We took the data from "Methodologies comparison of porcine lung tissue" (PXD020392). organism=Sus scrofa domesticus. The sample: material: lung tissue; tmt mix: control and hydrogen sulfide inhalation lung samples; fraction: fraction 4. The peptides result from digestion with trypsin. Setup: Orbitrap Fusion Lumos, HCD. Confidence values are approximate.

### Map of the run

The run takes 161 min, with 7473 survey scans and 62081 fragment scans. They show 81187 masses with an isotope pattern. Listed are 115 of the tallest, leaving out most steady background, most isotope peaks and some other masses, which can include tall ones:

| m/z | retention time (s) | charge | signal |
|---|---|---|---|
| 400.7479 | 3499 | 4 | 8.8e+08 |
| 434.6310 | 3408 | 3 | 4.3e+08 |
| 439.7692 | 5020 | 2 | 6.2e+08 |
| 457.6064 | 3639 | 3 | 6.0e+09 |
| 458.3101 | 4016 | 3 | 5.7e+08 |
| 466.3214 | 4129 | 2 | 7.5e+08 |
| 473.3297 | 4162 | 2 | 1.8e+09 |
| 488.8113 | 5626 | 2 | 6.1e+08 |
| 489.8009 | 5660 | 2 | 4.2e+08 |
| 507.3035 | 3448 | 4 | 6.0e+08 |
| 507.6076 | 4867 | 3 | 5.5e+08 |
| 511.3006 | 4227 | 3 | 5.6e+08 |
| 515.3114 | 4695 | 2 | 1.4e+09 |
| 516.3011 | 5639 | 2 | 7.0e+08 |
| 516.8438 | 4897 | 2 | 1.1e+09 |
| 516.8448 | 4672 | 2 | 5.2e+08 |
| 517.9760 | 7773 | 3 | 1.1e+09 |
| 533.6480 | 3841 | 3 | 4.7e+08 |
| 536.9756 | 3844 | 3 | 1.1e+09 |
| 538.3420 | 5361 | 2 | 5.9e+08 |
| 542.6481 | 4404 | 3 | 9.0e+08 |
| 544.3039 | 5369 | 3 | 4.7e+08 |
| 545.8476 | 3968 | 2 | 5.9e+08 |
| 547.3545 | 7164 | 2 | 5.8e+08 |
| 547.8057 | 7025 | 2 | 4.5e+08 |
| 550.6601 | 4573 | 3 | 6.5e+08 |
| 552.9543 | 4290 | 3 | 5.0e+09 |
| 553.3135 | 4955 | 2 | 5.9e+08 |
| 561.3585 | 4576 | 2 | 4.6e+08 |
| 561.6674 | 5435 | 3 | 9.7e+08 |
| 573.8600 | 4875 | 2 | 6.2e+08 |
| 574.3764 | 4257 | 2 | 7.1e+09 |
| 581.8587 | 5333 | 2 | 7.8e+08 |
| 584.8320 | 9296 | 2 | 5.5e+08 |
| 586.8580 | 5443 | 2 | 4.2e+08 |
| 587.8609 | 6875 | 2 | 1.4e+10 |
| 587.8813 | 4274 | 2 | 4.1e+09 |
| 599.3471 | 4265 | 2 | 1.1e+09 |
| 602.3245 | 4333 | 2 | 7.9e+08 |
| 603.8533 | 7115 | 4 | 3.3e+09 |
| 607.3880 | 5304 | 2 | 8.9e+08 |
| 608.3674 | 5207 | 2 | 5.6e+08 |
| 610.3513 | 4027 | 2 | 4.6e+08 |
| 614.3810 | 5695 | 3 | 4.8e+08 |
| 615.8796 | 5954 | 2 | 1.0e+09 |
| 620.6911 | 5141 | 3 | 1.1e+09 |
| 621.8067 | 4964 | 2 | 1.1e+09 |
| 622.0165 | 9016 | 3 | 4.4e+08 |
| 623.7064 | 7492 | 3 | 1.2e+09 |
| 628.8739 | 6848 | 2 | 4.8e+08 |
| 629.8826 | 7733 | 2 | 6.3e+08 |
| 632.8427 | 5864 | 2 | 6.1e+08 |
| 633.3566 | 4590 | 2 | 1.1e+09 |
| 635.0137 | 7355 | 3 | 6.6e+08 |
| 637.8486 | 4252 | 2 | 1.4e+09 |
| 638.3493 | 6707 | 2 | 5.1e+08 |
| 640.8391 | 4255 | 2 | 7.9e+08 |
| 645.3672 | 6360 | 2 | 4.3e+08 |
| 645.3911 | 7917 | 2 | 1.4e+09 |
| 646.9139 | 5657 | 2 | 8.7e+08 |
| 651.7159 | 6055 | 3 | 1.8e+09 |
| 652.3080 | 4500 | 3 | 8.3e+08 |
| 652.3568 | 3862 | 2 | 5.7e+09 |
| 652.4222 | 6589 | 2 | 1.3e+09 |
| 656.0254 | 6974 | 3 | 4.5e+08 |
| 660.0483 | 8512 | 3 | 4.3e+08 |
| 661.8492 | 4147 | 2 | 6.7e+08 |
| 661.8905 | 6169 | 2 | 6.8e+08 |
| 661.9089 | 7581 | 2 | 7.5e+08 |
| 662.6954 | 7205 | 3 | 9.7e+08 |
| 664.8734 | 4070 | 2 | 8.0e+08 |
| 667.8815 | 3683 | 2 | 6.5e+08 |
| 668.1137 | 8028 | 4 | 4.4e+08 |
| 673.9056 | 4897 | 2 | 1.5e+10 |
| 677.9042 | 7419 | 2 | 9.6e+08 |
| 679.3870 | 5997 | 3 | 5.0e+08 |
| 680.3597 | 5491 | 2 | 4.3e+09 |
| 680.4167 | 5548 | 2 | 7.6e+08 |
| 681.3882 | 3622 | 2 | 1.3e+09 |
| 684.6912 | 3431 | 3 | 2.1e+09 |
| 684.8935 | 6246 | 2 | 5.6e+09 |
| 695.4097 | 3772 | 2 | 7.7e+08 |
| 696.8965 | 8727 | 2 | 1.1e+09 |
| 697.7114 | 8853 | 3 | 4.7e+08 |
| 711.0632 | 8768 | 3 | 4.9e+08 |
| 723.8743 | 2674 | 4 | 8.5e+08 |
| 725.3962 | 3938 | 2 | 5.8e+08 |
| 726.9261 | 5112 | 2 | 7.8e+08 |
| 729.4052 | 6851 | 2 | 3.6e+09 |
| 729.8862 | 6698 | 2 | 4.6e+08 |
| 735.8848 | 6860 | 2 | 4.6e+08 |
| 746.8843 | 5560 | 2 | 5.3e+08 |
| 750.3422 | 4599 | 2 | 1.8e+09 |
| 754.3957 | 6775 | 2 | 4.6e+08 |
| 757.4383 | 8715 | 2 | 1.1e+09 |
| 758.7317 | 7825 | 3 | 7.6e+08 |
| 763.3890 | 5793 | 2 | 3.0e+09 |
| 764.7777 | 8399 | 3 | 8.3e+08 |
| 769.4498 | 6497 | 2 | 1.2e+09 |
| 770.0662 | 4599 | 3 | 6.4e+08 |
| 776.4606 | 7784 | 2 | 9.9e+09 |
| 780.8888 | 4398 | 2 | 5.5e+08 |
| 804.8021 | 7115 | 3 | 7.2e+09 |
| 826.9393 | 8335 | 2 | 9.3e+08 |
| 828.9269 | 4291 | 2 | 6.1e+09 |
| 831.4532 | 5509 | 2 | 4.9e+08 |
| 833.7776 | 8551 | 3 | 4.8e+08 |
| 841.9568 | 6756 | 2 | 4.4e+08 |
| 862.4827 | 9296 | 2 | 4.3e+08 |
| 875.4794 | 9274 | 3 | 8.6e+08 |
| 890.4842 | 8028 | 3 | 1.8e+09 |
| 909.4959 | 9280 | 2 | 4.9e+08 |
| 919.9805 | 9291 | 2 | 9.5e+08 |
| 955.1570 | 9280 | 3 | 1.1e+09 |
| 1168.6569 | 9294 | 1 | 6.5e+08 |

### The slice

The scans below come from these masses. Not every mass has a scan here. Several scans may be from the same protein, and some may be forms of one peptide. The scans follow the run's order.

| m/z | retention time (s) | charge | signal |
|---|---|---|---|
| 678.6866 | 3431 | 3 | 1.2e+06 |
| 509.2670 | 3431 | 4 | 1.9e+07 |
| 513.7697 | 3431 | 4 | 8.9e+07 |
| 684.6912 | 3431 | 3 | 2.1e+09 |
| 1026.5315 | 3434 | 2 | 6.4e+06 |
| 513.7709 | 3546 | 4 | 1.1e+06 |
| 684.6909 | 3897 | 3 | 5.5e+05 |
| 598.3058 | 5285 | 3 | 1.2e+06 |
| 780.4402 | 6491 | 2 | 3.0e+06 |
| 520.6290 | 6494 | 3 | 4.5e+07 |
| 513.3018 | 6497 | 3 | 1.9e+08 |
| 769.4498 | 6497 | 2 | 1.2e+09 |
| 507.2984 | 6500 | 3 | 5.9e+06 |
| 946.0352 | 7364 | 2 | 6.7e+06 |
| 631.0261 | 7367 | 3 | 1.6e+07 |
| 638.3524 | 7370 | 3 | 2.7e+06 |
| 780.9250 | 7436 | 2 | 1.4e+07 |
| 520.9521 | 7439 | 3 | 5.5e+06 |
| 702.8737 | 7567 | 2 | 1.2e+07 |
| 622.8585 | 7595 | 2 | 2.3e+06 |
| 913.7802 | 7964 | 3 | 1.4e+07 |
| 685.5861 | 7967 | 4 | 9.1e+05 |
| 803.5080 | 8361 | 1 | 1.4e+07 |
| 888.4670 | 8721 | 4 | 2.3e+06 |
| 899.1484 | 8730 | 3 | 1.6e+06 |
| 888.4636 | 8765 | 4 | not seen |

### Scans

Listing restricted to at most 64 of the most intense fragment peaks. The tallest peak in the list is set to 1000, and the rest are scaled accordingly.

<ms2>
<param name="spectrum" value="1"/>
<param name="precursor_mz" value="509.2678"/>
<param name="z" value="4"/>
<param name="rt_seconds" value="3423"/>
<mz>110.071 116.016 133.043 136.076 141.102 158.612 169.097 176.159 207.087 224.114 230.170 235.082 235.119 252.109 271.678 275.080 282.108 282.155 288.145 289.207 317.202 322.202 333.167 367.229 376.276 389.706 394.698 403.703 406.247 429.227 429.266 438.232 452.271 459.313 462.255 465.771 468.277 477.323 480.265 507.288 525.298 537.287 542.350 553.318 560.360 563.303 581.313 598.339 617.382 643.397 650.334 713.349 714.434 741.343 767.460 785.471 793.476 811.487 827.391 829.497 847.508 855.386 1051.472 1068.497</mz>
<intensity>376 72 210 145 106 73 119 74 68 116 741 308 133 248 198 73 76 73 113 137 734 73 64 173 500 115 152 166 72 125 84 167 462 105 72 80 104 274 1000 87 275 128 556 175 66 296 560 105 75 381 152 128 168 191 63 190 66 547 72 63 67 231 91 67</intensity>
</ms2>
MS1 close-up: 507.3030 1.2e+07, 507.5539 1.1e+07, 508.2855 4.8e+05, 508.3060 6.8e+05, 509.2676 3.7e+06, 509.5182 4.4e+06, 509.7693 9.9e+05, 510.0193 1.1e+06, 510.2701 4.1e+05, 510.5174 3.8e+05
Peak labels: -
Matches: none found

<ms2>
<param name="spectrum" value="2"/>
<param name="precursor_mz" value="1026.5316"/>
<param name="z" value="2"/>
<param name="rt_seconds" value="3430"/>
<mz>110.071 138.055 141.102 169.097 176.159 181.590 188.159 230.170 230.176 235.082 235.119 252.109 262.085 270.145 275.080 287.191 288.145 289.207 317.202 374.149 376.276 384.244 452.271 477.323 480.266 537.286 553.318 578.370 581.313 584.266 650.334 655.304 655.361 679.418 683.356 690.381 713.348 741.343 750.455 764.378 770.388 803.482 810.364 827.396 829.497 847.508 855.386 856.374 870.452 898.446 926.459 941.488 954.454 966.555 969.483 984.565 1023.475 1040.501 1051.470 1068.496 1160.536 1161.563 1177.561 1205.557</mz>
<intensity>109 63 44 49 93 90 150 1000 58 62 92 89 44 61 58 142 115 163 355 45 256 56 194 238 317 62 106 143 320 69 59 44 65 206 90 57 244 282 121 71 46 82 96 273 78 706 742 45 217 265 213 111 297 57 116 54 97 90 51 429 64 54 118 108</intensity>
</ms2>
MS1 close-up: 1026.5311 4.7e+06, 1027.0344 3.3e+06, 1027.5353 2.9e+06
Peak labels: 376.276 y1, 477.323 y2, 578.370 y3, 679.418 y4, 750.455 y5, 847.508 y6, 984.565 y7, 317.202 b1, 480.266 b2, 581.313 b3, 741.343 b4, 855.386 b5, 954.454 b6, 1068.496 b7, 1205.557 b8, 829.497 y6-18, 966.555 y7-18, 1051.470 b7-17, 289.207 a1, 452.271 a2, 553.318 a3, 713.348 a4, 827.396 a5, 926.459 a6, 1040.501 a7, 1177.561 a8, 141.102 int. PA-28, 169.097 int. PA, 235.119 int. HP, 252.109 int. NH, 262.085 int. TC(cam), 270.145 int. PAT, 275.080 int. C(cam)N, 374.149 int. C(cam)NV, 110.071 imm(H), 230.170 tag ion
Matches:
#1 (tmt)-SYTC(cam)NVNHPATTTK(tmt) (99%)
From: IgG heavy chain (IGHG, L8B0V6)

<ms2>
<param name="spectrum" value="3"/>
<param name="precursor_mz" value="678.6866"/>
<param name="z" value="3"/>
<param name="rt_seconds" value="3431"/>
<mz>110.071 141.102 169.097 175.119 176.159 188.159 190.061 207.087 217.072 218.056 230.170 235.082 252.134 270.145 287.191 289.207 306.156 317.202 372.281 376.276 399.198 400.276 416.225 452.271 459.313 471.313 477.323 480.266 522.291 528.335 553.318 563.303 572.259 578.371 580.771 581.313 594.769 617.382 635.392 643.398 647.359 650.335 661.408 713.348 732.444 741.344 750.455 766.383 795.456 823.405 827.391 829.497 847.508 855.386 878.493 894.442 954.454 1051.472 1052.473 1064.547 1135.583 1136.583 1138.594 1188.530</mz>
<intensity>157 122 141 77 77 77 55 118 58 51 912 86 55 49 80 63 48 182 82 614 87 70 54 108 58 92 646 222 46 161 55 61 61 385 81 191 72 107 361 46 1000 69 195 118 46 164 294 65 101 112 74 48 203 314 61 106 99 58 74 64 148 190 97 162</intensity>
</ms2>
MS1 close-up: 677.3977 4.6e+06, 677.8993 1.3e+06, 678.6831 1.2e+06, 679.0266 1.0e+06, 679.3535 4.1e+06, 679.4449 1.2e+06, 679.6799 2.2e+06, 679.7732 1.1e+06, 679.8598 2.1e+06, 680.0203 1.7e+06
Peak labels: -
Matches: none found

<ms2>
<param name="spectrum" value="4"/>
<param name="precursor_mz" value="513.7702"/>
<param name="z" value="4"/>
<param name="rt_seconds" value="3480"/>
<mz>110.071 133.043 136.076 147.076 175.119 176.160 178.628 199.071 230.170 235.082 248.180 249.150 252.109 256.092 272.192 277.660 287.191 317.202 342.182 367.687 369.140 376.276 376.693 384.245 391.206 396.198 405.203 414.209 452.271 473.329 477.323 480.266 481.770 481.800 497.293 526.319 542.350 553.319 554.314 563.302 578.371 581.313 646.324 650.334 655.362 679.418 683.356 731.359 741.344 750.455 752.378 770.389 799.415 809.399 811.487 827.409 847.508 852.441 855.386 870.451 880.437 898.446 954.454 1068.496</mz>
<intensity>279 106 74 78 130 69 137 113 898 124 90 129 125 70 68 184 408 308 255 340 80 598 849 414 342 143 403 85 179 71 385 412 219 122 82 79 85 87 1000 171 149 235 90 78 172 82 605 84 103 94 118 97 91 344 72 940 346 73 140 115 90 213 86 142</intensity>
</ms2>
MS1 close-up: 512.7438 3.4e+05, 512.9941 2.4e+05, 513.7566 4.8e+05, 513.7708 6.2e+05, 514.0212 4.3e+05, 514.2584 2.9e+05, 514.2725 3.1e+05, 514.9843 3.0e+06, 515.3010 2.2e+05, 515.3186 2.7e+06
Same neutral mass as scan 2, in a different charge state. The peaks in common include scan 2's b6, b7, y1, y2, y3, y4, y5 and y6.
Peak labels: 376.276 y1, 477.323 y2, 578.371 y3, 679.418 y4, 750.455 y5, 847.508 y6, 317.202 b1, 480.266 b2, 581.313 b3, 741.344 b4, 855.386 b5, 954.454 b6, 1068.496 b7, 563.302 b3-18, 452.271 a2, 553.319 a3, 110.071 imm(H), 133.043 imm(C(cam)), 136.076 imm(Y), 230.170 tag ion
Matches:
#1 (tmt)-SYTC(cam)NVNHPATTTK(tmt) (99%)
From: IgG heavy chain (IGHG, L8B0V6)

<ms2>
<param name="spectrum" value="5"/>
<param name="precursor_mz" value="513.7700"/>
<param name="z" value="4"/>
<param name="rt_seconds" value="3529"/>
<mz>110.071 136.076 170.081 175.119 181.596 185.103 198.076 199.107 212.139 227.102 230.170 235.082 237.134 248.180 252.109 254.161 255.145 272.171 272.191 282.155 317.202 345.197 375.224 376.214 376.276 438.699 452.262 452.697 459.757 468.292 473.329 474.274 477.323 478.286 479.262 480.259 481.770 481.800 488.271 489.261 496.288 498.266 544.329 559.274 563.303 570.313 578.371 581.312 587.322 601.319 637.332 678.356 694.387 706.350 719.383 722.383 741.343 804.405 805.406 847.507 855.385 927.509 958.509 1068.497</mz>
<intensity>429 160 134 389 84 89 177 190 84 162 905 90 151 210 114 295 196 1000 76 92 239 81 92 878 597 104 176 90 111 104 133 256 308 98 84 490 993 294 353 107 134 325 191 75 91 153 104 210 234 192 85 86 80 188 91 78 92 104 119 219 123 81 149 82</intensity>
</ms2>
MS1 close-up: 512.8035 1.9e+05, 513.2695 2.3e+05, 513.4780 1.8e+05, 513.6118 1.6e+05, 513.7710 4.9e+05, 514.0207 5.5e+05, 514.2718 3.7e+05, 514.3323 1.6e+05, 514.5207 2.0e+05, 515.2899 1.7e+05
The same precursor as scan 4. Recurring here: that scan's b3, b4, b5, b7, y1, y2, y3 and y6.
Peak labels: 376.276 y1, 477.323 y2, 578.371 y3, 847.507 y6, 317.202 b1, 581.312 b3, 741.343 b4, 855.385 b5, 1068.497 b7, 563.303 b3-18, 110.071 imm(H), 136.076 imm(Y), 230.170 tag ion
Matches:
#1 (tmt)-SYTC(cam)NVNHPATTTK(tmt) (99%)
From: IgG heavy chain (IGHG, L8B0V6)

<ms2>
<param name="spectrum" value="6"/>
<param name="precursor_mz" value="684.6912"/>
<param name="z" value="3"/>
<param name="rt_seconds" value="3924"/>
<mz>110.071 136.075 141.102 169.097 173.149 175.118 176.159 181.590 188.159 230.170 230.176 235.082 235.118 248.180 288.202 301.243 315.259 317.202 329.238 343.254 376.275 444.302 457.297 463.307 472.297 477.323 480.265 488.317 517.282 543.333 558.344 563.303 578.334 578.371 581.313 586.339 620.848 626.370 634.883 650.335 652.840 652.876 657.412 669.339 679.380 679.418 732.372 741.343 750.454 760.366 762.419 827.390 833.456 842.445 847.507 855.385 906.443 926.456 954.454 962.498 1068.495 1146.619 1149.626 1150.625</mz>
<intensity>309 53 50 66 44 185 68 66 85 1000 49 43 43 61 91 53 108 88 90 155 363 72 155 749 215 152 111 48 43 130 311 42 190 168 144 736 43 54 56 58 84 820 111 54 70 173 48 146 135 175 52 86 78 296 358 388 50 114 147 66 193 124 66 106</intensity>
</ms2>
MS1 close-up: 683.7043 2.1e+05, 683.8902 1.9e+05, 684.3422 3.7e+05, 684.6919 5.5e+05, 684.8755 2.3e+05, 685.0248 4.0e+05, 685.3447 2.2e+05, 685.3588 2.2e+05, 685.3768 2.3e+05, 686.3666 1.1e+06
The same neutral mass as scan 4, in a different charge state, but 7 min later. The peaks in common include scan 4's b6, b7, y1, y2, y3, y4, y5 and y6.
Peak labels: 376.275 y1, 477.323 y2, 578.371 y3, 679.418 y4, 750.454 y5, 847.507 y6, 317.202 b1, 480.265 b2, 581.313 b3, 741.343 b4, 855.385 b5, 954.454 b6, 1068.495 b7, 563.303 b3-18, 827.390 a5, 926.456 a6, 110.071 imm(H), 136.075 imm(Y), 230.170 tag ion
Matches:
#1 (tmt)-SYTC(cam)NVNHPATTTK(tmt) (99%)
From: IgG heavy chain (IGHG, L8B0V6)

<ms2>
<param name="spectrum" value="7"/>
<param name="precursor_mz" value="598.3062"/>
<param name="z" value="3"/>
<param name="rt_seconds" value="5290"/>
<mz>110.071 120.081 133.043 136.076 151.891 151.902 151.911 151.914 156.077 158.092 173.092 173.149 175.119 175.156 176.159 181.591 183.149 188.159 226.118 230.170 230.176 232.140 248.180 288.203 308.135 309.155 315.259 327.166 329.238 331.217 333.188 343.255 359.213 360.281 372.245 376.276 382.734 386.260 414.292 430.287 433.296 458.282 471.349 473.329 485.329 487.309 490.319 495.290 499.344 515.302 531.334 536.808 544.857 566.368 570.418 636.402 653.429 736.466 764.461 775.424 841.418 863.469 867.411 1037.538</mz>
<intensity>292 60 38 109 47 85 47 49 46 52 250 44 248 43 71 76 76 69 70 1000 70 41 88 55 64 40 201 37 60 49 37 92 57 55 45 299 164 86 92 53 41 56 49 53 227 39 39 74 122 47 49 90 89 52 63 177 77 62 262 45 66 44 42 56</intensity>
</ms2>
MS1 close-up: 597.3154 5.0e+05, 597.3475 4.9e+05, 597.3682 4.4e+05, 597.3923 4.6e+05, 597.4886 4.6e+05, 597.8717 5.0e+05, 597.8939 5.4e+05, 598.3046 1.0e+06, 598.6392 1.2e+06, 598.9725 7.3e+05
Peak labels: 173.092 y2, 329.238 b1, 386.260 b2, 499.344 b3, 636.402 b4, 764.461 b5, 382.734 b5^2, 495.290 b7^2, 536.808 b8-18^2, 471.349 a3, 736.466 a5, 309.155 int. PQT-18, 327.166 int. PQT, 110.071 imm(H), 133.043 imm(C(cam)), 230.170 tag ion
Matches:
#1 (tmt)-VGIHQPQTC(cam)PIC(cam)PG (99%)
From: IgG heavy chain (IGHG, L8B0V6)

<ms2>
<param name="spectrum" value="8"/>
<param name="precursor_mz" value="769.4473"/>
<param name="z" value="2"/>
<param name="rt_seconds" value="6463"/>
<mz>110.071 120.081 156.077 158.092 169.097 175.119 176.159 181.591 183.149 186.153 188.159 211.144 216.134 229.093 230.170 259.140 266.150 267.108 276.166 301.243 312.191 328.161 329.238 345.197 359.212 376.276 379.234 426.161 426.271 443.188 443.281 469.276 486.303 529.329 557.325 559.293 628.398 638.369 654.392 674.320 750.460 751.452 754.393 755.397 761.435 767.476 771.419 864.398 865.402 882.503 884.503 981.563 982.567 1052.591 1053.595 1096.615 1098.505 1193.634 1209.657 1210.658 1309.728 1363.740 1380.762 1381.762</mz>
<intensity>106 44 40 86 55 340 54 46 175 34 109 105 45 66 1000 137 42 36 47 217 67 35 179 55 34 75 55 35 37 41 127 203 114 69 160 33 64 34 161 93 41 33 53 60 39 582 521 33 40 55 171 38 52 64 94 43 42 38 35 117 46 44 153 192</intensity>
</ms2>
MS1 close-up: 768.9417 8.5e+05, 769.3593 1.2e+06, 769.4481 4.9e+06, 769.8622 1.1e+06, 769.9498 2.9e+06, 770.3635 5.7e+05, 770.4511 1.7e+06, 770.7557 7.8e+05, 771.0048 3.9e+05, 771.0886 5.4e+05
Peak labels: 175.119 y1, 276.166 y2, 486.303 y4, 654.392 y6, 767.476 y7, 882.503 y8, 1209.657 y11, 329.238 b1, 443.281 b2, 557.325 b3, 771.419 b5, 884.503 b6, 981.563 b7, 1052.591 b8, 158.092 y1-17, 259.140 y2-17, 469.276 y4-17, 754.393 b5-17, 301.243 a1, 529.329 a3, 169.097 int. PA, 183.149 int. LP-28, 211.144 int. LP, 229.093 int. NN, 266.150 int. PAP, 312.191 int. PIT, 328.161 int. NNV, 379.234 int. LPAP, 443.188 int. NNVD, 230.170 tag ion
Matches:
#1 (tmt)-VNNVDLPAPITR (99%)
From: IgG heavy chain (IGHG, L8B0V6)

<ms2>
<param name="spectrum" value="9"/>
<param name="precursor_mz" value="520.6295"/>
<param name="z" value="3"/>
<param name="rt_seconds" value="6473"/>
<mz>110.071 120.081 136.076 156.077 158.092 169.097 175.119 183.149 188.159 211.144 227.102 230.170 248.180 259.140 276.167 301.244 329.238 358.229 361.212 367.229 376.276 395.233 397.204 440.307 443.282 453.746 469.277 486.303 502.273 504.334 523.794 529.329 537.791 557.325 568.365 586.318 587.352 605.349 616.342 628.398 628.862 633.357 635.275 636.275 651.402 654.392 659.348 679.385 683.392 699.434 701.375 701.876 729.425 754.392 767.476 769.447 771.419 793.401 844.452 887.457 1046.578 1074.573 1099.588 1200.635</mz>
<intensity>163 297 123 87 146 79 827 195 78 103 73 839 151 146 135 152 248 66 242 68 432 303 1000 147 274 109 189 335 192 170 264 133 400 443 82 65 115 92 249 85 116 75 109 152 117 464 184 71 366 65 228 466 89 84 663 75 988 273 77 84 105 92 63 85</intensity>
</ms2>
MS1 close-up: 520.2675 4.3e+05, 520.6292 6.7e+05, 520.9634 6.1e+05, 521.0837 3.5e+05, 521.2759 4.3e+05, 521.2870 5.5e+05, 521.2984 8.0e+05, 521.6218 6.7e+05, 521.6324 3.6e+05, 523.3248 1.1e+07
Relative to scan 8, the neutral mass is about 21.99 Da heavier. The peaks in common include scan 8's b1, b2, b3, y1, y2, y4, y6 and y7. Shifted by that mass: that scan's b5 to 793.401, b8 to 1074.573.
Peak labels: 175.119 y1, 276.167 y2, 486.303 y4, 654.392 y6, 767.476 y7, 329.238 b1, 443.282 b2, 557.325 b3, 793.401 b5, 1074.573 b8, 158.092 y1-17, 259.140 y2-17, 469.277 y4-17, 887.457 y8-17, 1099.588 y10-18, 301.244 a1, 529.329 a3, 1046.578 a8, 230.170 tag ion
Matches:
#1 (tmt)-VNNVDLPAPITR, carrying a sodium ion in place of a proton (+21.982 Da) at an undetermined site (90%)
From: IgG heavy chain (IGHG, L8B0V6)

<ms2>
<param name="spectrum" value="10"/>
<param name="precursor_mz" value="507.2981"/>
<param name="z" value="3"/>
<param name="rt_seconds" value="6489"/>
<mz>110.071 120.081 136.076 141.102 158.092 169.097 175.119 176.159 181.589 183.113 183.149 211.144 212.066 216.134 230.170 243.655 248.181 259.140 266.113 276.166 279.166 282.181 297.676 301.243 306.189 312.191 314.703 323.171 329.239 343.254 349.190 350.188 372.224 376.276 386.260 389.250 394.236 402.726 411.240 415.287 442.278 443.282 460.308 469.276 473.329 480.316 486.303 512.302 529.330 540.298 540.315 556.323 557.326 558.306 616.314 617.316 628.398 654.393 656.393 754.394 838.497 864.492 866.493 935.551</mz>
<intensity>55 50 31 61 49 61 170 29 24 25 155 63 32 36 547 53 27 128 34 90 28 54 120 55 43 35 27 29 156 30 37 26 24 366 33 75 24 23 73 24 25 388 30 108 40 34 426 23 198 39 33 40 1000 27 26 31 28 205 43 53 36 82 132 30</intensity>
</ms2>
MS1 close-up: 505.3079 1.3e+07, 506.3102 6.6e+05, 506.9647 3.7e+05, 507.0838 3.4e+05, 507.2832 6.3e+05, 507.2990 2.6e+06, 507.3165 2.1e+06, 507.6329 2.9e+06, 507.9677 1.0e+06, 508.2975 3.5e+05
Compared with scan 8, the neutral mass is about 18.01 Da lighter. Recurring here: that scan's b1, b2, b3, y1, y2, y4 and y6. Shifted by that mass: scan 8's b6 to 866.493, y8 to 864.492.
Peak labels: 175.119 y1, 276.166 y2, 389.250 y3, 486.303 y4, 243.655 y4^2, 654.393 y6, 864.492 y8, 329.239 b1, 443.282 b2, 557.326 b3, 656.393 b4, 866.493 b6, 158.092 y1-17, 259.140 y2-17, 372.224 y3-17, 469.276 y4-17, 540.315 y5-17, 540.298 b3-17, 301.243 a1, 415.287 a2, 529.330 a3, 628.398 a4, 838.497 a6, 141.102 int. PA-28, 169.097 int. PA, 183.149 int. LP-28, 211.144 int. LP, 282.181 int. LPA, 312.191 int. PIT, 230.170 tag ion
Matches:
#1 (tmt)-VNNVD(-h2o)LPAPITR (85%)
From: IgG heavy chain (IGHG, L8B0V6)

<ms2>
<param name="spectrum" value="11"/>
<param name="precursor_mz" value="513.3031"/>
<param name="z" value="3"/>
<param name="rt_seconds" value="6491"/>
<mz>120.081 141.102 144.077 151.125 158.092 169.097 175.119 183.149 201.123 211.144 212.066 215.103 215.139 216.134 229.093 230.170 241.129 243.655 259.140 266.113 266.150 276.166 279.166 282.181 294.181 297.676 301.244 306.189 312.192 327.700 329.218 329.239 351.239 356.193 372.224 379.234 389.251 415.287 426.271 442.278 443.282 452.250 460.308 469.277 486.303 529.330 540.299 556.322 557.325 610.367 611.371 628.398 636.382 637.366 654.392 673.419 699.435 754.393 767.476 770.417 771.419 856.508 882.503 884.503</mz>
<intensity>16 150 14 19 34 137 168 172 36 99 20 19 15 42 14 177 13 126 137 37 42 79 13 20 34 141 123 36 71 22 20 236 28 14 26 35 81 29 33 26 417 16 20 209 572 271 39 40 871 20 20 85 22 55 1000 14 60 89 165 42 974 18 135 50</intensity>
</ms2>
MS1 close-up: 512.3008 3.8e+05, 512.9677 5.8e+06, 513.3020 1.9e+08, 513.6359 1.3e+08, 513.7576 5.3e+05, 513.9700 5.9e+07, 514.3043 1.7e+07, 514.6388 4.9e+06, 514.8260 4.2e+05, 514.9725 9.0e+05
The same neutral mass as scan 8, in a different charge state and at about the same time. Recurring here: that scan's b5, b6, y1, y2, y4, y6, y7 and y8.
Peak labels: 175.119 y1, 276.166 y2, 389.251 y3, 486.303 y4, 243.655 y4^2, 654.392 y6, 327.700 y6^2, 767.476 y7, 882.503 y8, 329.239 b1, 443.282 b2, 557.325 b3, 771.419 b5, 884.503 b6, 158.092 y1-17, 259.140 y2-17, 372.224 y3-17, 469.277 y4-17, 636.382 y6-18, 637.366 y6-17, 540.299 b3-17, 754.393 b5-17, 301.244 a1, 415.287 a2, 529.330 a3, 856.508 a6, 141.102 int. PA-28, 169.097 int. PA, 183.149 int. LP-28, 211.144 int. LP, 215.103 int. VD, 215.139 int. IT, 229.093 int. NN, 266.150 int. PAP, 282.181 int. LPA, 294.181 int. PIT-18, 312.192 int. PIT, 379.234 int. LPAP, 230.170 tag ion
Matches:
#1 (tmt)-VNNVDLPAPITR (99%)
From: IgG heavy chain (IGHG, L8B0V6)

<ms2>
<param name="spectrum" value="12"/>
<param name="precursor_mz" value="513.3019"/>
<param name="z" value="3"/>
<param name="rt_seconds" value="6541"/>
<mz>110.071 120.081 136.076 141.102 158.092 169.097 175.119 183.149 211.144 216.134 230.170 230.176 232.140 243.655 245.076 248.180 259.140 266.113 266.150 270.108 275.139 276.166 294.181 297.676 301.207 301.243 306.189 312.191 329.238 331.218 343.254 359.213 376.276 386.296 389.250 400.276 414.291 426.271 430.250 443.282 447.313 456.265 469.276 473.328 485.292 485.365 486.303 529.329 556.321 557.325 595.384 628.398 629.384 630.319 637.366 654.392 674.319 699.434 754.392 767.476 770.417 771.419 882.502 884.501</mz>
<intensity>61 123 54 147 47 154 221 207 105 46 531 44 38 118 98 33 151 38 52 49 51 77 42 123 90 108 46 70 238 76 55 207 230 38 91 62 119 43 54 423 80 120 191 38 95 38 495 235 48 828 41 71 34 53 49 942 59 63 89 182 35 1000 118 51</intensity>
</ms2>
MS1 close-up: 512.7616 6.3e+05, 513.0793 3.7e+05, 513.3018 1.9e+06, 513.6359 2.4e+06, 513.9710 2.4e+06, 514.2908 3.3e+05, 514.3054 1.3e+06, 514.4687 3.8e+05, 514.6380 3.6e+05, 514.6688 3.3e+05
The same precursor as scan 11. Recurring here: that scan's y1, y2, y3, y4, y4^2, y6, y7 and y8.
Peak labels: 175.119 y1, 276.166 y2, 389.250 y3, 486.303 y4, 243.655 y4^2, 654.392 y6, 767.476 y7, 882.502 y8, 329.238 b1, 443.282 b2, 557.325 b3, 771.419 b5, 884.501 b6, 158.092 y1-17, 259.140 y2-17, 469.276 y4-17, 637.366 y6-17, 754.392 b5-17, 301.243 a1, 529.329 a3, 141.102 int. PA-28, 169.097 int. PA, 183.149 int. LP-28, 211.144 int. LP, 266.150 int. PAP, 294.181 int. PIT-18, 312.191 int. PIT, 230.170 tag ion
Matches:
#1 (tmt)-VNNVDLPAPITR (99%)
From: IgG heavy chain (IGHG, L8B0V6)

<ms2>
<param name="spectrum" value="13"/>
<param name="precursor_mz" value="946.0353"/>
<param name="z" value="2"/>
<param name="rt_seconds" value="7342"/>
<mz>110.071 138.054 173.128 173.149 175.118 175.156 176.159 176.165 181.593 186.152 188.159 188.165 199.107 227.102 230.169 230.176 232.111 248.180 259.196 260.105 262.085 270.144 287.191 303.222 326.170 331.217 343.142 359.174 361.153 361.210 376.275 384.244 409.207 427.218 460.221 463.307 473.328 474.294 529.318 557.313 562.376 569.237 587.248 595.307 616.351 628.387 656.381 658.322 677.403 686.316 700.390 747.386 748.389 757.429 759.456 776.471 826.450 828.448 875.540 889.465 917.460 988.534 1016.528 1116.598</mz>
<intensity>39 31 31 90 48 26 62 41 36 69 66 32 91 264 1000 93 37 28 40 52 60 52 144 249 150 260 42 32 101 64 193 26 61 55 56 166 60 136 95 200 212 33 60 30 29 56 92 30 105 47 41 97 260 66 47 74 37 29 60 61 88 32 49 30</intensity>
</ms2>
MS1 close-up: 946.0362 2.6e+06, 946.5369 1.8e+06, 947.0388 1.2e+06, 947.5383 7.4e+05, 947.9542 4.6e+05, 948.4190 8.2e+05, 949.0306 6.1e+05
Peak labels: 376.275 y1, 463.307 y2, 562.376 y3, 677.403 y4, 776.471 y5, 875.540 y6, 331.217 b1, 557.313 b3, 656.381 b4, 757.429 b5, 917.460 b6, 1016.528 b7, 303.222 a1, 529.318 a3, 628.387 a4, 889.465 a6, 988.534 a7, 326.170 int. PEV, 343.142 int. VTC(cam)-18, 359.174 int. C(cam)VV, 361.153 int. VTC(cam), 427.218 int. PEVT, 460.221 int. VTC(cam)V, 587.248 int. PEVTC(cam), 686.316 int. PEVTC(cam)V, 230.169 tag ion
Matches:
#1 (tmt)-TPEVTC(cam)VVVDVSK(tmt) (99%)
From: IgG heavy chain (IGHG, L8B0V6)

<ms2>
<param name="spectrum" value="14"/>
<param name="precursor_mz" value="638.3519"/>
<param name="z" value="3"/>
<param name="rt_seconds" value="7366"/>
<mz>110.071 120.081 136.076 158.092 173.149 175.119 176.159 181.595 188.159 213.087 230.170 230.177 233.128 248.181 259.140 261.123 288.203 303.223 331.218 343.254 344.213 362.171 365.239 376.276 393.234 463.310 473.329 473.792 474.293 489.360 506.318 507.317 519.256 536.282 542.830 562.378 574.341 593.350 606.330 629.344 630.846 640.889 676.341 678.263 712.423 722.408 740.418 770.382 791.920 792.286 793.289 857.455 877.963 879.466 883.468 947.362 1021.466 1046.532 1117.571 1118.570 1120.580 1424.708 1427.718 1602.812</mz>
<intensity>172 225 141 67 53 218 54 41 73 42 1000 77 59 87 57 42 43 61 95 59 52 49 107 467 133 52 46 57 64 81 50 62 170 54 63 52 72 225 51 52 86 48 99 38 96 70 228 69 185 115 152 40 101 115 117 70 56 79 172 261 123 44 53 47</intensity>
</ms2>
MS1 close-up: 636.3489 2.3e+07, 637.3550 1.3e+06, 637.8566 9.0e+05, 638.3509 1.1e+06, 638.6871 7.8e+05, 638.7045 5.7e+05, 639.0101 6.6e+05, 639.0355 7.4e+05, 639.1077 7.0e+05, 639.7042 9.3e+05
Peak labels: 376.276 y1, 463.310 y2, 562.378 y3, 629.344 y9^2, 791.920 y12^2, 331.218 b1, 303.223 a1, 230.170 tag ion
Matches:
#1 (tmt)-TPEVTC(cam)VVVDVSK(tmt) + a sodium ion in place of a proton (+21.982 Da) (site open) (40%)
From: IgG heavy chain (IGHG, L8B0V6), if the peptide is right

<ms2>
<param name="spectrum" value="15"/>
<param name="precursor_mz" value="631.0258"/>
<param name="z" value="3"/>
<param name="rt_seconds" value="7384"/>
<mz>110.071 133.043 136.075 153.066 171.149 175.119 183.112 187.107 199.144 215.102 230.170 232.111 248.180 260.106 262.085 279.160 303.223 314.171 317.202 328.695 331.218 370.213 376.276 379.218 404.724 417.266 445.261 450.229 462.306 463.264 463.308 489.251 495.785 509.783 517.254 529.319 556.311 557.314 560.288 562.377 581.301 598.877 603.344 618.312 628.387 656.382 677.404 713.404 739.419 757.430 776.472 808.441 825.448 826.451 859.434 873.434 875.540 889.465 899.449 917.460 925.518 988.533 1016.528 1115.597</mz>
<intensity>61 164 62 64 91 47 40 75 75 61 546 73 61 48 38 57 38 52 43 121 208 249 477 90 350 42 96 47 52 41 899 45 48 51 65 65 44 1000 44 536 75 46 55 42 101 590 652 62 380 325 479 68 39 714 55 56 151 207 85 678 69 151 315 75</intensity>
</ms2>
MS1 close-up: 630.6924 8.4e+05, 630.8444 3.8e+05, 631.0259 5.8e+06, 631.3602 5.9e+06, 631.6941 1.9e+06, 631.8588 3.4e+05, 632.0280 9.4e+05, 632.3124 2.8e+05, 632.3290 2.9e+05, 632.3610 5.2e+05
The same neutral mass as scan 13, at another charge. Recurring here: that scan's b6, b7, y1, y2, y3, y4, y5 and y6.
Peak labels: 376.276 y1, 463.308 y2, 562.377 y3, 677.404 y4, 776.472 y5, 875.540 y6, 331.218 b1, 557.314 b3, 656.382 b4, 757.430 b5, 917.460 b6, 1016.528 b7, 1115.597 b8, 739.419 b5-18, 899.449 b6-18, 303.223 a1, 529.319 a3, 628.387 a4, 889.465 a6, 988.533 a7, 171.149 int. VV-28, 187.107 int. VS, 199.144 int. VV, 215.102 int. VD, 232.111 int. C(cam)V-28, 260.106 int. C(cam)V, 262.085 int. TC(cam), 314.171 int. VVD, 133.043 imm(C(cam)), 230.170 tag ion
Matches:
#1 (tmt)-TPEVTC(cam)VVVDVSK(tmt) (99%)
From: IgG heavy chain (IGHG, L8B0V6)

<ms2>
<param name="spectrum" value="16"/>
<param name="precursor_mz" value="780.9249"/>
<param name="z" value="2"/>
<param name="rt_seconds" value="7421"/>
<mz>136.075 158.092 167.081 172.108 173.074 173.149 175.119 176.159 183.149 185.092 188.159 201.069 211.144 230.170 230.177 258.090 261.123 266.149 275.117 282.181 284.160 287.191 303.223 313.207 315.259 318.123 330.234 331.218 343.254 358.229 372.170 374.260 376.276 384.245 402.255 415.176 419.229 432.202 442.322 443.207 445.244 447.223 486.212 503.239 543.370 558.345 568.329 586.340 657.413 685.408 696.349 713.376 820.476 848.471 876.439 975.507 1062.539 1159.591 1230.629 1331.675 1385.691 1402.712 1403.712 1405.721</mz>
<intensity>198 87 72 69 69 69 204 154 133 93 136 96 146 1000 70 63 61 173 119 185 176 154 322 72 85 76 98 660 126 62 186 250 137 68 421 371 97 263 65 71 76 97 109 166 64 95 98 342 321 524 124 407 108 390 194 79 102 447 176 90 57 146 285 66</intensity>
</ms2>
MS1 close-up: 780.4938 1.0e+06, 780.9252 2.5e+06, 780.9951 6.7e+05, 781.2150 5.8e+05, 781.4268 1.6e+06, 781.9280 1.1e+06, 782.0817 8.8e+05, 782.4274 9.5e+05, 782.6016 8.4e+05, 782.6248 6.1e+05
Peak labels: 175.119 y1, 432.202 y4, 503.239 y5, 713.376 y7, 876.439 y8, 975.507 y9, 1062.539 y10, 1159.591 y11, 1230.629 y12, 331.218 b1, 402.255 b2, 586.340 b4, 685.408 b5, 848.471 b6, 158.092 y1-17, 318.123 y3-17, 415.176 y4-17, 486.212 y5-17, 696.349 y7-17, 384.245 b2-18, 568.329 b4-18, 303.223 a1, 374.260 a2, 558.345 a4, 657.413 a5, 820.476 a6, 167.081 int. PS-18, 173.074 int. PC-28, 183.149 int. PL-28, 185.092 int. PS, 201.069 int. PC, 211.144 int. PL, 258.090 int. PCG, 261.123 int. YP, 266.149 int. PSV-18, 282.181 int. PLA, 284.160 int. PSV, 445.244 int. YPLA, 447.223 int. PSVY, 136.075 imm(Y), 230.170 tag ion
Matches:
#1 (tmt)-TAPSVYPLAPCGR (99%)
From: IgG heavy chain (IGHG, L8B0V6)

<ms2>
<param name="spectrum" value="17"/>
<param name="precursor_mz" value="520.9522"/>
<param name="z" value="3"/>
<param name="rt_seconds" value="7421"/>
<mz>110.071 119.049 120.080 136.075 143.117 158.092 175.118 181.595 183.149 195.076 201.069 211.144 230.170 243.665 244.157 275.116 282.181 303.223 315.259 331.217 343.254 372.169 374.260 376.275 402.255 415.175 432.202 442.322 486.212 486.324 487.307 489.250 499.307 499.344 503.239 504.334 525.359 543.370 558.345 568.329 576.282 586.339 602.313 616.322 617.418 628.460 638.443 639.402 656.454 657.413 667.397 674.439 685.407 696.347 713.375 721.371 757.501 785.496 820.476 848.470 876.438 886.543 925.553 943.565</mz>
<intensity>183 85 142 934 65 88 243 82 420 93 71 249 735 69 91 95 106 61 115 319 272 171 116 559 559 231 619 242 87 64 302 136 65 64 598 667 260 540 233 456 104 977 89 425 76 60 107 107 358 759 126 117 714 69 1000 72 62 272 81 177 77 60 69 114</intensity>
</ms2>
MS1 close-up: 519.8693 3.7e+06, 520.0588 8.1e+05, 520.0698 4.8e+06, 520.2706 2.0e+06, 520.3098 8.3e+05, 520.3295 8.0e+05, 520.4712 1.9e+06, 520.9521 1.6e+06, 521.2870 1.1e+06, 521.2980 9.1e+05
Same neutral mass as scan 16, in a different charge state and at about the same time. Shared peaks include that scan's b4, b5, b6, y1, y4, y5, y7 and y8.
Peak labels: 175.118 y1, 432.202 y4, 503.239 y5, 616.322 y6, 713.375 y7, 876.438 y8, 331.217 b1, 402.255 b2, 499.307 b3, 586.339 b4, 685.407 b5, 848.470 b6, 158.092 y1-17, 415.175 y4-17, 486.212 y5-17, 696.347 y7-17, 568.329 b4-18, 667.397 b5-18, 303.223 a1, 374.260 a2, 558.345 a4, 657.413 a5, 820.476 a6, 183.149 int. PL-28, 201.069 int. PC, 211.144 int. PL, 282.181 int. PLA, 136.075 imm(Y), 230.170 tag ion
Matches:
#1 (tmt)-TAPSVYPLAPCGR (99%)
From: IgG heavy chain (IGHG, L8B0V6)

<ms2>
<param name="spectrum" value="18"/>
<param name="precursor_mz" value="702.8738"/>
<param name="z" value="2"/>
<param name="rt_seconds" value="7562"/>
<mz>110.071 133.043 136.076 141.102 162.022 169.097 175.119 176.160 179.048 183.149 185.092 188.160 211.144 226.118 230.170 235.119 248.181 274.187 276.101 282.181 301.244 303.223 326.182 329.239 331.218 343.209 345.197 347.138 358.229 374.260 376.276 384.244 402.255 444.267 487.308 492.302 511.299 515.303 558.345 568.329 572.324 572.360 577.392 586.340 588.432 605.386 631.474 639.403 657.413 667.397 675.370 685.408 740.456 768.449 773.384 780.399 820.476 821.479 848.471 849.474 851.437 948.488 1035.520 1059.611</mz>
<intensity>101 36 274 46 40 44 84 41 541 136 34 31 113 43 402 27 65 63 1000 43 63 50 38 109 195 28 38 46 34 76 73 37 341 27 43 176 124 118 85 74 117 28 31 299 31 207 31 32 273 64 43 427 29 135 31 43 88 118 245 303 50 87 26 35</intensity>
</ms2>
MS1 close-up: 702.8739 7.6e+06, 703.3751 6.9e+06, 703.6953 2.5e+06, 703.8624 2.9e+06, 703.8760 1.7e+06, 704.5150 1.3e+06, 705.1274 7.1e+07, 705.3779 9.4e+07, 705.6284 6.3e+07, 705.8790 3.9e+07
Relative to scan 17, this peptide measures about 156.10 Da lighter. Recurring here: that scan's b1, b2, b4, b5 and b6. Moved by the same mass: scan 17's y4 to 276.101 (y2 here), y5 to 347.138 (y3 here).
Peak labels: 179.048 y1, 276.101 y2, 347.138 y3, 331.218 b1, 402.255 b2, 586.340 b4, 685.408 b5, 848.471 b6, 384.244 b2-18, 568.329 b4-18, 667.397 b5-18, 303.223 a1, 374.260 a2, 558.345 a4, 657.413 a5, 820.476 a6, 141.102 int. AP-28, 169.097 int. AP, 183.149 int. PL-28, 185.092 int. PS, 211.144 int. PL, 282.181 int. PLA, 133.043 imm(C(cam)), 136.076 imm(Y), 230.170 tag ion
Matches:
#1 (tmt)-TAPSVYPLAPC(cam) (99%)
From: IgG heavy chain (IGHG, L8B0V6)

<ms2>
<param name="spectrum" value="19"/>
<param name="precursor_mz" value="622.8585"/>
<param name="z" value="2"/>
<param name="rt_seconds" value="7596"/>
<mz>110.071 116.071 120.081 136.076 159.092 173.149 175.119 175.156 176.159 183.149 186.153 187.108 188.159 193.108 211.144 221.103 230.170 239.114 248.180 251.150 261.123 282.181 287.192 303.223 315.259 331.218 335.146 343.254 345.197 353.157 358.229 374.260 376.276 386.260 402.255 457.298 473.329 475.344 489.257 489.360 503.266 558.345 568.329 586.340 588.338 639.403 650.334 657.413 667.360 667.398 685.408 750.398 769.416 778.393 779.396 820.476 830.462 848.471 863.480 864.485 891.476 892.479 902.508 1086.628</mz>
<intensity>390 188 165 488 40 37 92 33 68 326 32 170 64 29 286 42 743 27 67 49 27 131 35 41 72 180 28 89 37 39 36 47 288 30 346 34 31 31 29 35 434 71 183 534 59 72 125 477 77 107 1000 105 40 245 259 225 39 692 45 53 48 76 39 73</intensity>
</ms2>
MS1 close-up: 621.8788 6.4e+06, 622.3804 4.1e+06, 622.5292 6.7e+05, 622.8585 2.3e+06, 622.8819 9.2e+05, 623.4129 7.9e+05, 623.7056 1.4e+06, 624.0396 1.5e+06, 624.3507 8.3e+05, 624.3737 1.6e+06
Against scan 18, this peptide measures about 160.03 Da lighter. Recurring here: scan 18's b1, b2, b4, b5 and b6. Moved by the same mass: scan 18's y2 to 116.071 (y1 here), y3 to 187.108 (y2 here).
Peak labels: 116.071 y1, 187.108 y2, 331.218 b1, 402.255 b2, 586.340 b4, 685.408 b5, 848.471 b6, 282.181 y3-18, 568.329 b4-18, 667.398 b5-18, 830.462 b6-18, 303.223 a1, 374.260 a2, 558.345 a4, 657.413 a5, 820.476 a6, 183.149 int. PL-28, 211.144 int. PL, 261.123 int. YP, 136.076 imm(Y), 230.170 tag ion
Matches:
#1 (tmt)-TAPSVYPLAP (99%)
From: IgG heavy chain (IGHG, L8B0V6)

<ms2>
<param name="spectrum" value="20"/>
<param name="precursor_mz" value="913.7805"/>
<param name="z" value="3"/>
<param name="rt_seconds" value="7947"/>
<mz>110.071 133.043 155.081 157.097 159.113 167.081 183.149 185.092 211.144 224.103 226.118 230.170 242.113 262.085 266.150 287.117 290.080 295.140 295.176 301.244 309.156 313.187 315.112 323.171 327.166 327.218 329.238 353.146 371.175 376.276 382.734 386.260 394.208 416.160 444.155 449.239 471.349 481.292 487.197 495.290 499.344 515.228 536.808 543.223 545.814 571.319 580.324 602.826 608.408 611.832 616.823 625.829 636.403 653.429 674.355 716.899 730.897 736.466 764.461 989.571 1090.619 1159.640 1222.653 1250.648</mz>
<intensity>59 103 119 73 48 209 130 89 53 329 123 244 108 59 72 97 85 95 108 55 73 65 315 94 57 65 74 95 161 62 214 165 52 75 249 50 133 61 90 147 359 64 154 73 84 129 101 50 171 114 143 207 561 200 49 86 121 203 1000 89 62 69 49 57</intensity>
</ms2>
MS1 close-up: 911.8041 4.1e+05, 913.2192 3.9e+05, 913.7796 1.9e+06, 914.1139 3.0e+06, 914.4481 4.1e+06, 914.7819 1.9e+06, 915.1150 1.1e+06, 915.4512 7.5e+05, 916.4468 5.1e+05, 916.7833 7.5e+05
Relative to scan 7, this peptide measures about 946.42 Da heavier. Shared peaks include that scan's b1, b2, b3, b4, b5, b5^2 and b7^2.
Peak labels: 449.239 y4, 329.238 b1, 386.260 b2, 499.344 b3, 636.403 b4, 764.461 b5, 382.734 b5^2, 989.571 b7, 495.290 b7^2, 1090.619 b8, 545.814 b8^2, 1250.648 b9, 625.829 b9^2, 674.355 b10^2, 730.897 b11^2, 536.808 b8-18^2, 616.823 b9-18^2, 301.244 a1, 471.349 a3, 608.408 a4, 736.466 a5, 1222.653 a9, 155.081 int. PG, 157.097 int. PS-28, 167.081 int. PS-18, 183.149 int. PI-28, 185.092 int. PS, 211.144 int. PI, 224.103 int. GPS-18, 226.118 int. QP, 242.113 int. GPS, 262.085 int. TC(cam), 290.080 int. C(cam)E, 309.156 int. PQT-18, 315.112 int. C(cam)PG, 327.166 int. PQT, 371.175 int. C(cam)PI, 444.155 int. PGC(cam)E, 487.197 int. PQTC(cam), 543.223 int. PGC(cam)EV, 110.071 imm(H), 133.043 imm(C(cam)), 230.170 tag ion
Matches:
#1 (tmt)-VGIHQPQTC(cam)PIC(cam)PGC(cam)EVAGPSVF (99%)
From: IgG heavy chain (IGHG, L8B0V6)

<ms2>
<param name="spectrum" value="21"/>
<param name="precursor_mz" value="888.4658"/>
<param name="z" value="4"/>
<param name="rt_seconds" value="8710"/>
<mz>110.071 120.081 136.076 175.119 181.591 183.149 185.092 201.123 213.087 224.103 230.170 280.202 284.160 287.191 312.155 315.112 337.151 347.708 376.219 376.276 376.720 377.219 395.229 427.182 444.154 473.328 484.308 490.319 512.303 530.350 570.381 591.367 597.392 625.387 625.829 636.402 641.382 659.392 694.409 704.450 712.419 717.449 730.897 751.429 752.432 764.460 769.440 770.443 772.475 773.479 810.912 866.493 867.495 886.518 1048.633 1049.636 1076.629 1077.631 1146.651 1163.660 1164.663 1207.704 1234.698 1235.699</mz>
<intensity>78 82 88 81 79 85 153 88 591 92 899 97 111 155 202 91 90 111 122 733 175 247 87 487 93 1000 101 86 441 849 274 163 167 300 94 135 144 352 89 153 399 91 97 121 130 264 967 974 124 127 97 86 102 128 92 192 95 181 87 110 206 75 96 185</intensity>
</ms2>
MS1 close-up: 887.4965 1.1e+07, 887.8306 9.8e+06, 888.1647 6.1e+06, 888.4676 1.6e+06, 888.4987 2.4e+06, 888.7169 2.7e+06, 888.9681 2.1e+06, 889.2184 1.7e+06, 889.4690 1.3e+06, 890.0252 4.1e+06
Compared with scan 20, this peptide measures about 811.51 Da heavier. Recurring here: that scan's b4, b5, b9^2 and b11^2.
Peak labels: 376.276 y1, 473.328 y2, 570.381 y3, 717.449 y4, 659.392 y10^2, 636.402 b4, 764.460 b5, 625.829 b9^2, 730.897 b11^2, 810.912 b12^2, 284.160 int. PSV, 315.112 int. C(cam)PG, 444.154 int. PGC(cam)E, 110.071 imm(H), 120.081 imm(F), 230.170 tag ion
Matches:
#1 (tmt)-VGIHQPQTC(cam)PIC(cam)PGC(cam)EVAGPSVFIFPPK(tmt) (90%)
From: IgG heavy chain (IGHG, L8B0V6)

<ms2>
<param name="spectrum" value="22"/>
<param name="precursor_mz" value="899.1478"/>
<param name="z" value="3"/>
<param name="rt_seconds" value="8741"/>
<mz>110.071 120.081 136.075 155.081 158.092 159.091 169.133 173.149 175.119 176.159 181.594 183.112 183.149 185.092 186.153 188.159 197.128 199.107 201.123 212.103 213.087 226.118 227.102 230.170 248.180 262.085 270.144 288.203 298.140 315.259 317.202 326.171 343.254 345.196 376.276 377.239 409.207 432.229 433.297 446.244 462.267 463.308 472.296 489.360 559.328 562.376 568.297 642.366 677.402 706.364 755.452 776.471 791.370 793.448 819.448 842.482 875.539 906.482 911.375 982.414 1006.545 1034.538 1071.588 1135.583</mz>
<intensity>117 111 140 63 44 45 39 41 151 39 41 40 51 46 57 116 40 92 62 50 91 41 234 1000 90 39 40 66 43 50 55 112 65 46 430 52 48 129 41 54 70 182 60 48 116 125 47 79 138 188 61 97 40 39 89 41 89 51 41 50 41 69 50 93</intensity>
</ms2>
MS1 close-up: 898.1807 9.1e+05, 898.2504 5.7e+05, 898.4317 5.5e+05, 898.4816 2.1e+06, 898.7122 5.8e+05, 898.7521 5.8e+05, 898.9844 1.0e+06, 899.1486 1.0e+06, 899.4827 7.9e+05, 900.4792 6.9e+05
Relative to scan 13, this peptide measures about 804.37 Da heavier. The peaks in common include that scan's y1, y2, y3, y4, y5 and y6. Shifted by that mass: scan 13's b1 to 1135.583 (b8 here).
Peak labels: 376.276 y1, 463.308 y2, 562.376 y3, 677.402 y4, 776.471 y5, 875.539 y6, 345.196 b1, 446.244 b2, 559.328 b3, 706.364 b4, 819.448 b5, 906.482 b6, 1034.538 b7, 1135.583 b8, 642.366 b4-64, 755.452 b5-64, 842.482 b6-64, 1071.588 b8-64, 317.202 a1, 1006.545 a7, 326.171 int. PEV, 230.170 tag ion
Matches:
#1 (tmt)-DTLM(ox)ISQTPEVTC(cam)VVVDVSK(tmt) (99%)
From: IgG heavy chain (IGHG, L8B0V6)

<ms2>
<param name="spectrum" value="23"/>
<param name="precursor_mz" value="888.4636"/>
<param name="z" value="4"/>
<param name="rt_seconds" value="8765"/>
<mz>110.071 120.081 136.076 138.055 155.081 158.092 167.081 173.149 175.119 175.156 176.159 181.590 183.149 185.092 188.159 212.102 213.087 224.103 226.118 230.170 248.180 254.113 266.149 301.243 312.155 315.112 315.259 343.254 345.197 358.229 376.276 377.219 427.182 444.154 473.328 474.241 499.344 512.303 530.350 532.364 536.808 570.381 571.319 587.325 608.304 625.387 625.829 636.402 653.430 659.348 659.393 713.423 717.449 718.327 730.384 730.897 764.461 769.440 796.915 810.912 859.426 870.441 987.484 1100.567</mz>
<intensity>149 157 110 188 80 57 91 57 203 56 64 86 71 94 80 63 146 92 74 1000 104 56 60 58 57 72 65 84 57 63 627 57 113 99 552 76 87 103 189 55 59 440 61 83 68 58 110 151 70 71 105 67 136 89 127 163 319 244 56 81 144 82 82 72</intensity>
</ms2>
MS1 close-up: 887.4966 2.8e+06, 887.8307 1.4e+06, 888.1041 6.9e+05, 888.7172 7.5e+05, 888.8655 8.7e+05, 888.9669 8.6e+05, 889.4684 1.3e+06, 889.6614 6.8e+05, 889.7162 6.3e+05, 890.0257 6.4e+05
The same precursor as scan 21. The peaks in common include that scan's b9^2, b11^2, b12^2, y1, y2, y3, y4 and y10^2.
Peak labels: 376.276 y1, 473.328 y2, 570.381 y3, 717.449 y4, 659.393 y10^2, 499.344 b3, 636.402 b4, 764.461 b5, 625.829 b9^2, 730.897 b11^2, 810.912 b12^2, 536.808 b8-18^2, 301.243 a1, 226.118 int. AGP, 315.112 int. C(cam)PG, 444.154 int. PGC(cam)E, 110.071 imm(H), 120.081 imm(F), 230.170 tag ion
Matches:
#1 (tmt)-VGIHQPQTC(cam)PIC(cam)PGC(cam)EVAGPSVFIFPPK(tmt) (90%)
From: IgG heavy chain (IGHG, L8B0V6)

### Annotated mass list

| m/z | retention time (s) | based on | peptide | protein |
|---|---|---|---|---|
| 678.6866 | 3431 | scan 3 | unassigned | - |
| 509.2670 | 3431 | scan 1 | unassigned | - |
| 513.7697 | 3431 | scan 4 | (tmt)-SYTC(cam)NVNHPATTTK(tmt) | IGHG |
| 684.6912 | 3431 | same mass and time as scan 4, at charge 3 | (tmt)-SYTC(cam)NVNHPATTTK(tmt) | IGHG |
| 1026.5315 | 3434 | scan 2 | (tmt)-SYTC(cam)NVNHPATTTK(tmt) | IGHG |
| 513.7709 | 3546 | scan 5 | (tmt)-SYTC(cam)NVNHPATTTK(tmt) | IGHG |
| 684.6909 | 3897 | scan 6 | (tmt)-SYTC(cam)NVNHPATTTK(tmt) | IGHG |
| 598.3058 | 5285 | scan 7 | (tmt)-VGIHQPQTC(cam)PIC(cam)PG | IGHG |
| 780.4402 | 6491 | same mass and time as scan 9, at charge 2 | (tmt)-VNNVDLPAPITR and a sodium ion in place of a proton (+21.982 Da), position not fixed by the fragments | IGHG |
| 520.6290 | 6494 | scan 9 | (tmt)-VNNVDLPAPITR and a sodium ion in place of a proton (+21.982 Da), position not fixed by the fragments | IGHG |
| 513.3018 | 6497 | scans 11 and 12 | (tmt)-VNNVDLPAPITR | IGHG |
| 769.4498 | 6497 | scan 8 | (tmt)-VNNVDLPAPITR | IGHG |
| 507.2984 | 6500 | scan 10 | (tmt)-VNNVD(-h2o)LPAPITR | IGHG |
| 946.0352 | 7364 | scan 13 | (tmt)-TPEVTC(cam)VVVDVSK(tmt) | IGHG |
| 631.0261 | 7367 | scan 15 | (tmt)-TPEVTC(cam)VVVDVSK(tmt) | IGHG |
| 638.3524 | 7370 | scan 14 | (tmt)-TPEVTC(cam)VVVDVSK(tmt), carrying a sodium ion in place of a proton (+21.982 Da) at an undetermined site (only a guess) | IGHG, if the peptide is right |
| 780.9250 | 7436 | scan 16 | (tmt)-TAPSVYPLAPCGR | IGHG |
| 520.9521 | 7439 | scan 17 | (tmt)-TAPSVYPLAPCGR | IGHG |
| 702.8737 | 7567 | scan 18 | (tmt)-TAPSVYPLAPC(cam) | IGHG |
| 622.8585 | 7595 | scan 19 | (tmt)-TAPSVYPLAP | IGHG |
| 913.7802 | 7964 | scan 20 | (tmt)-VGIHQPQTC(cam)PIC(cam)PGC(cam)EVAGPSVF | IGHG |
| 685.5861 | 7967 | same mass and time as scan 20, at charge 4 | (tmt)-VGIHQPQTC(cam)PIC(cam)PGC(cam)EVAGPSVF | IGHG |
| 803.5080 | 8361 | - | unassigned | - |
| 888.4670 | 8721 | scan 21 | (tmt)-VGIHQPQTC(cam)PIC(cam)PGC(cam)EVAGPSVFIFPPK(tmt) | IGHG |
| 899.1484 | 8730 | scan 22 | (tmt)-DTLM(ox)ISQTPEVTC(cam)VVVDVSK(tmt) | IGHG |
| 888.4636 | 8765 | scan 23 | (tmt)-VGIHQPQTC(cam)PIC(cam)PGC(cam)EVAGPSVFIFPPK(tmt) | IGHG |

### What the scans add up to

- Scans 2, 4, 5, 6, 7, 8, 9, 10, 11, 12, 13, 15, 16, 17, 18, 19, 20, 21, 22 and 23: 10 peptides of IgG heavy chain (IGHG, L8B0V6). These scans cover residues 150-162, 226-239, 244-271, 274-293 and 348-359 of its 474 residues. Scan 14 may belong here too.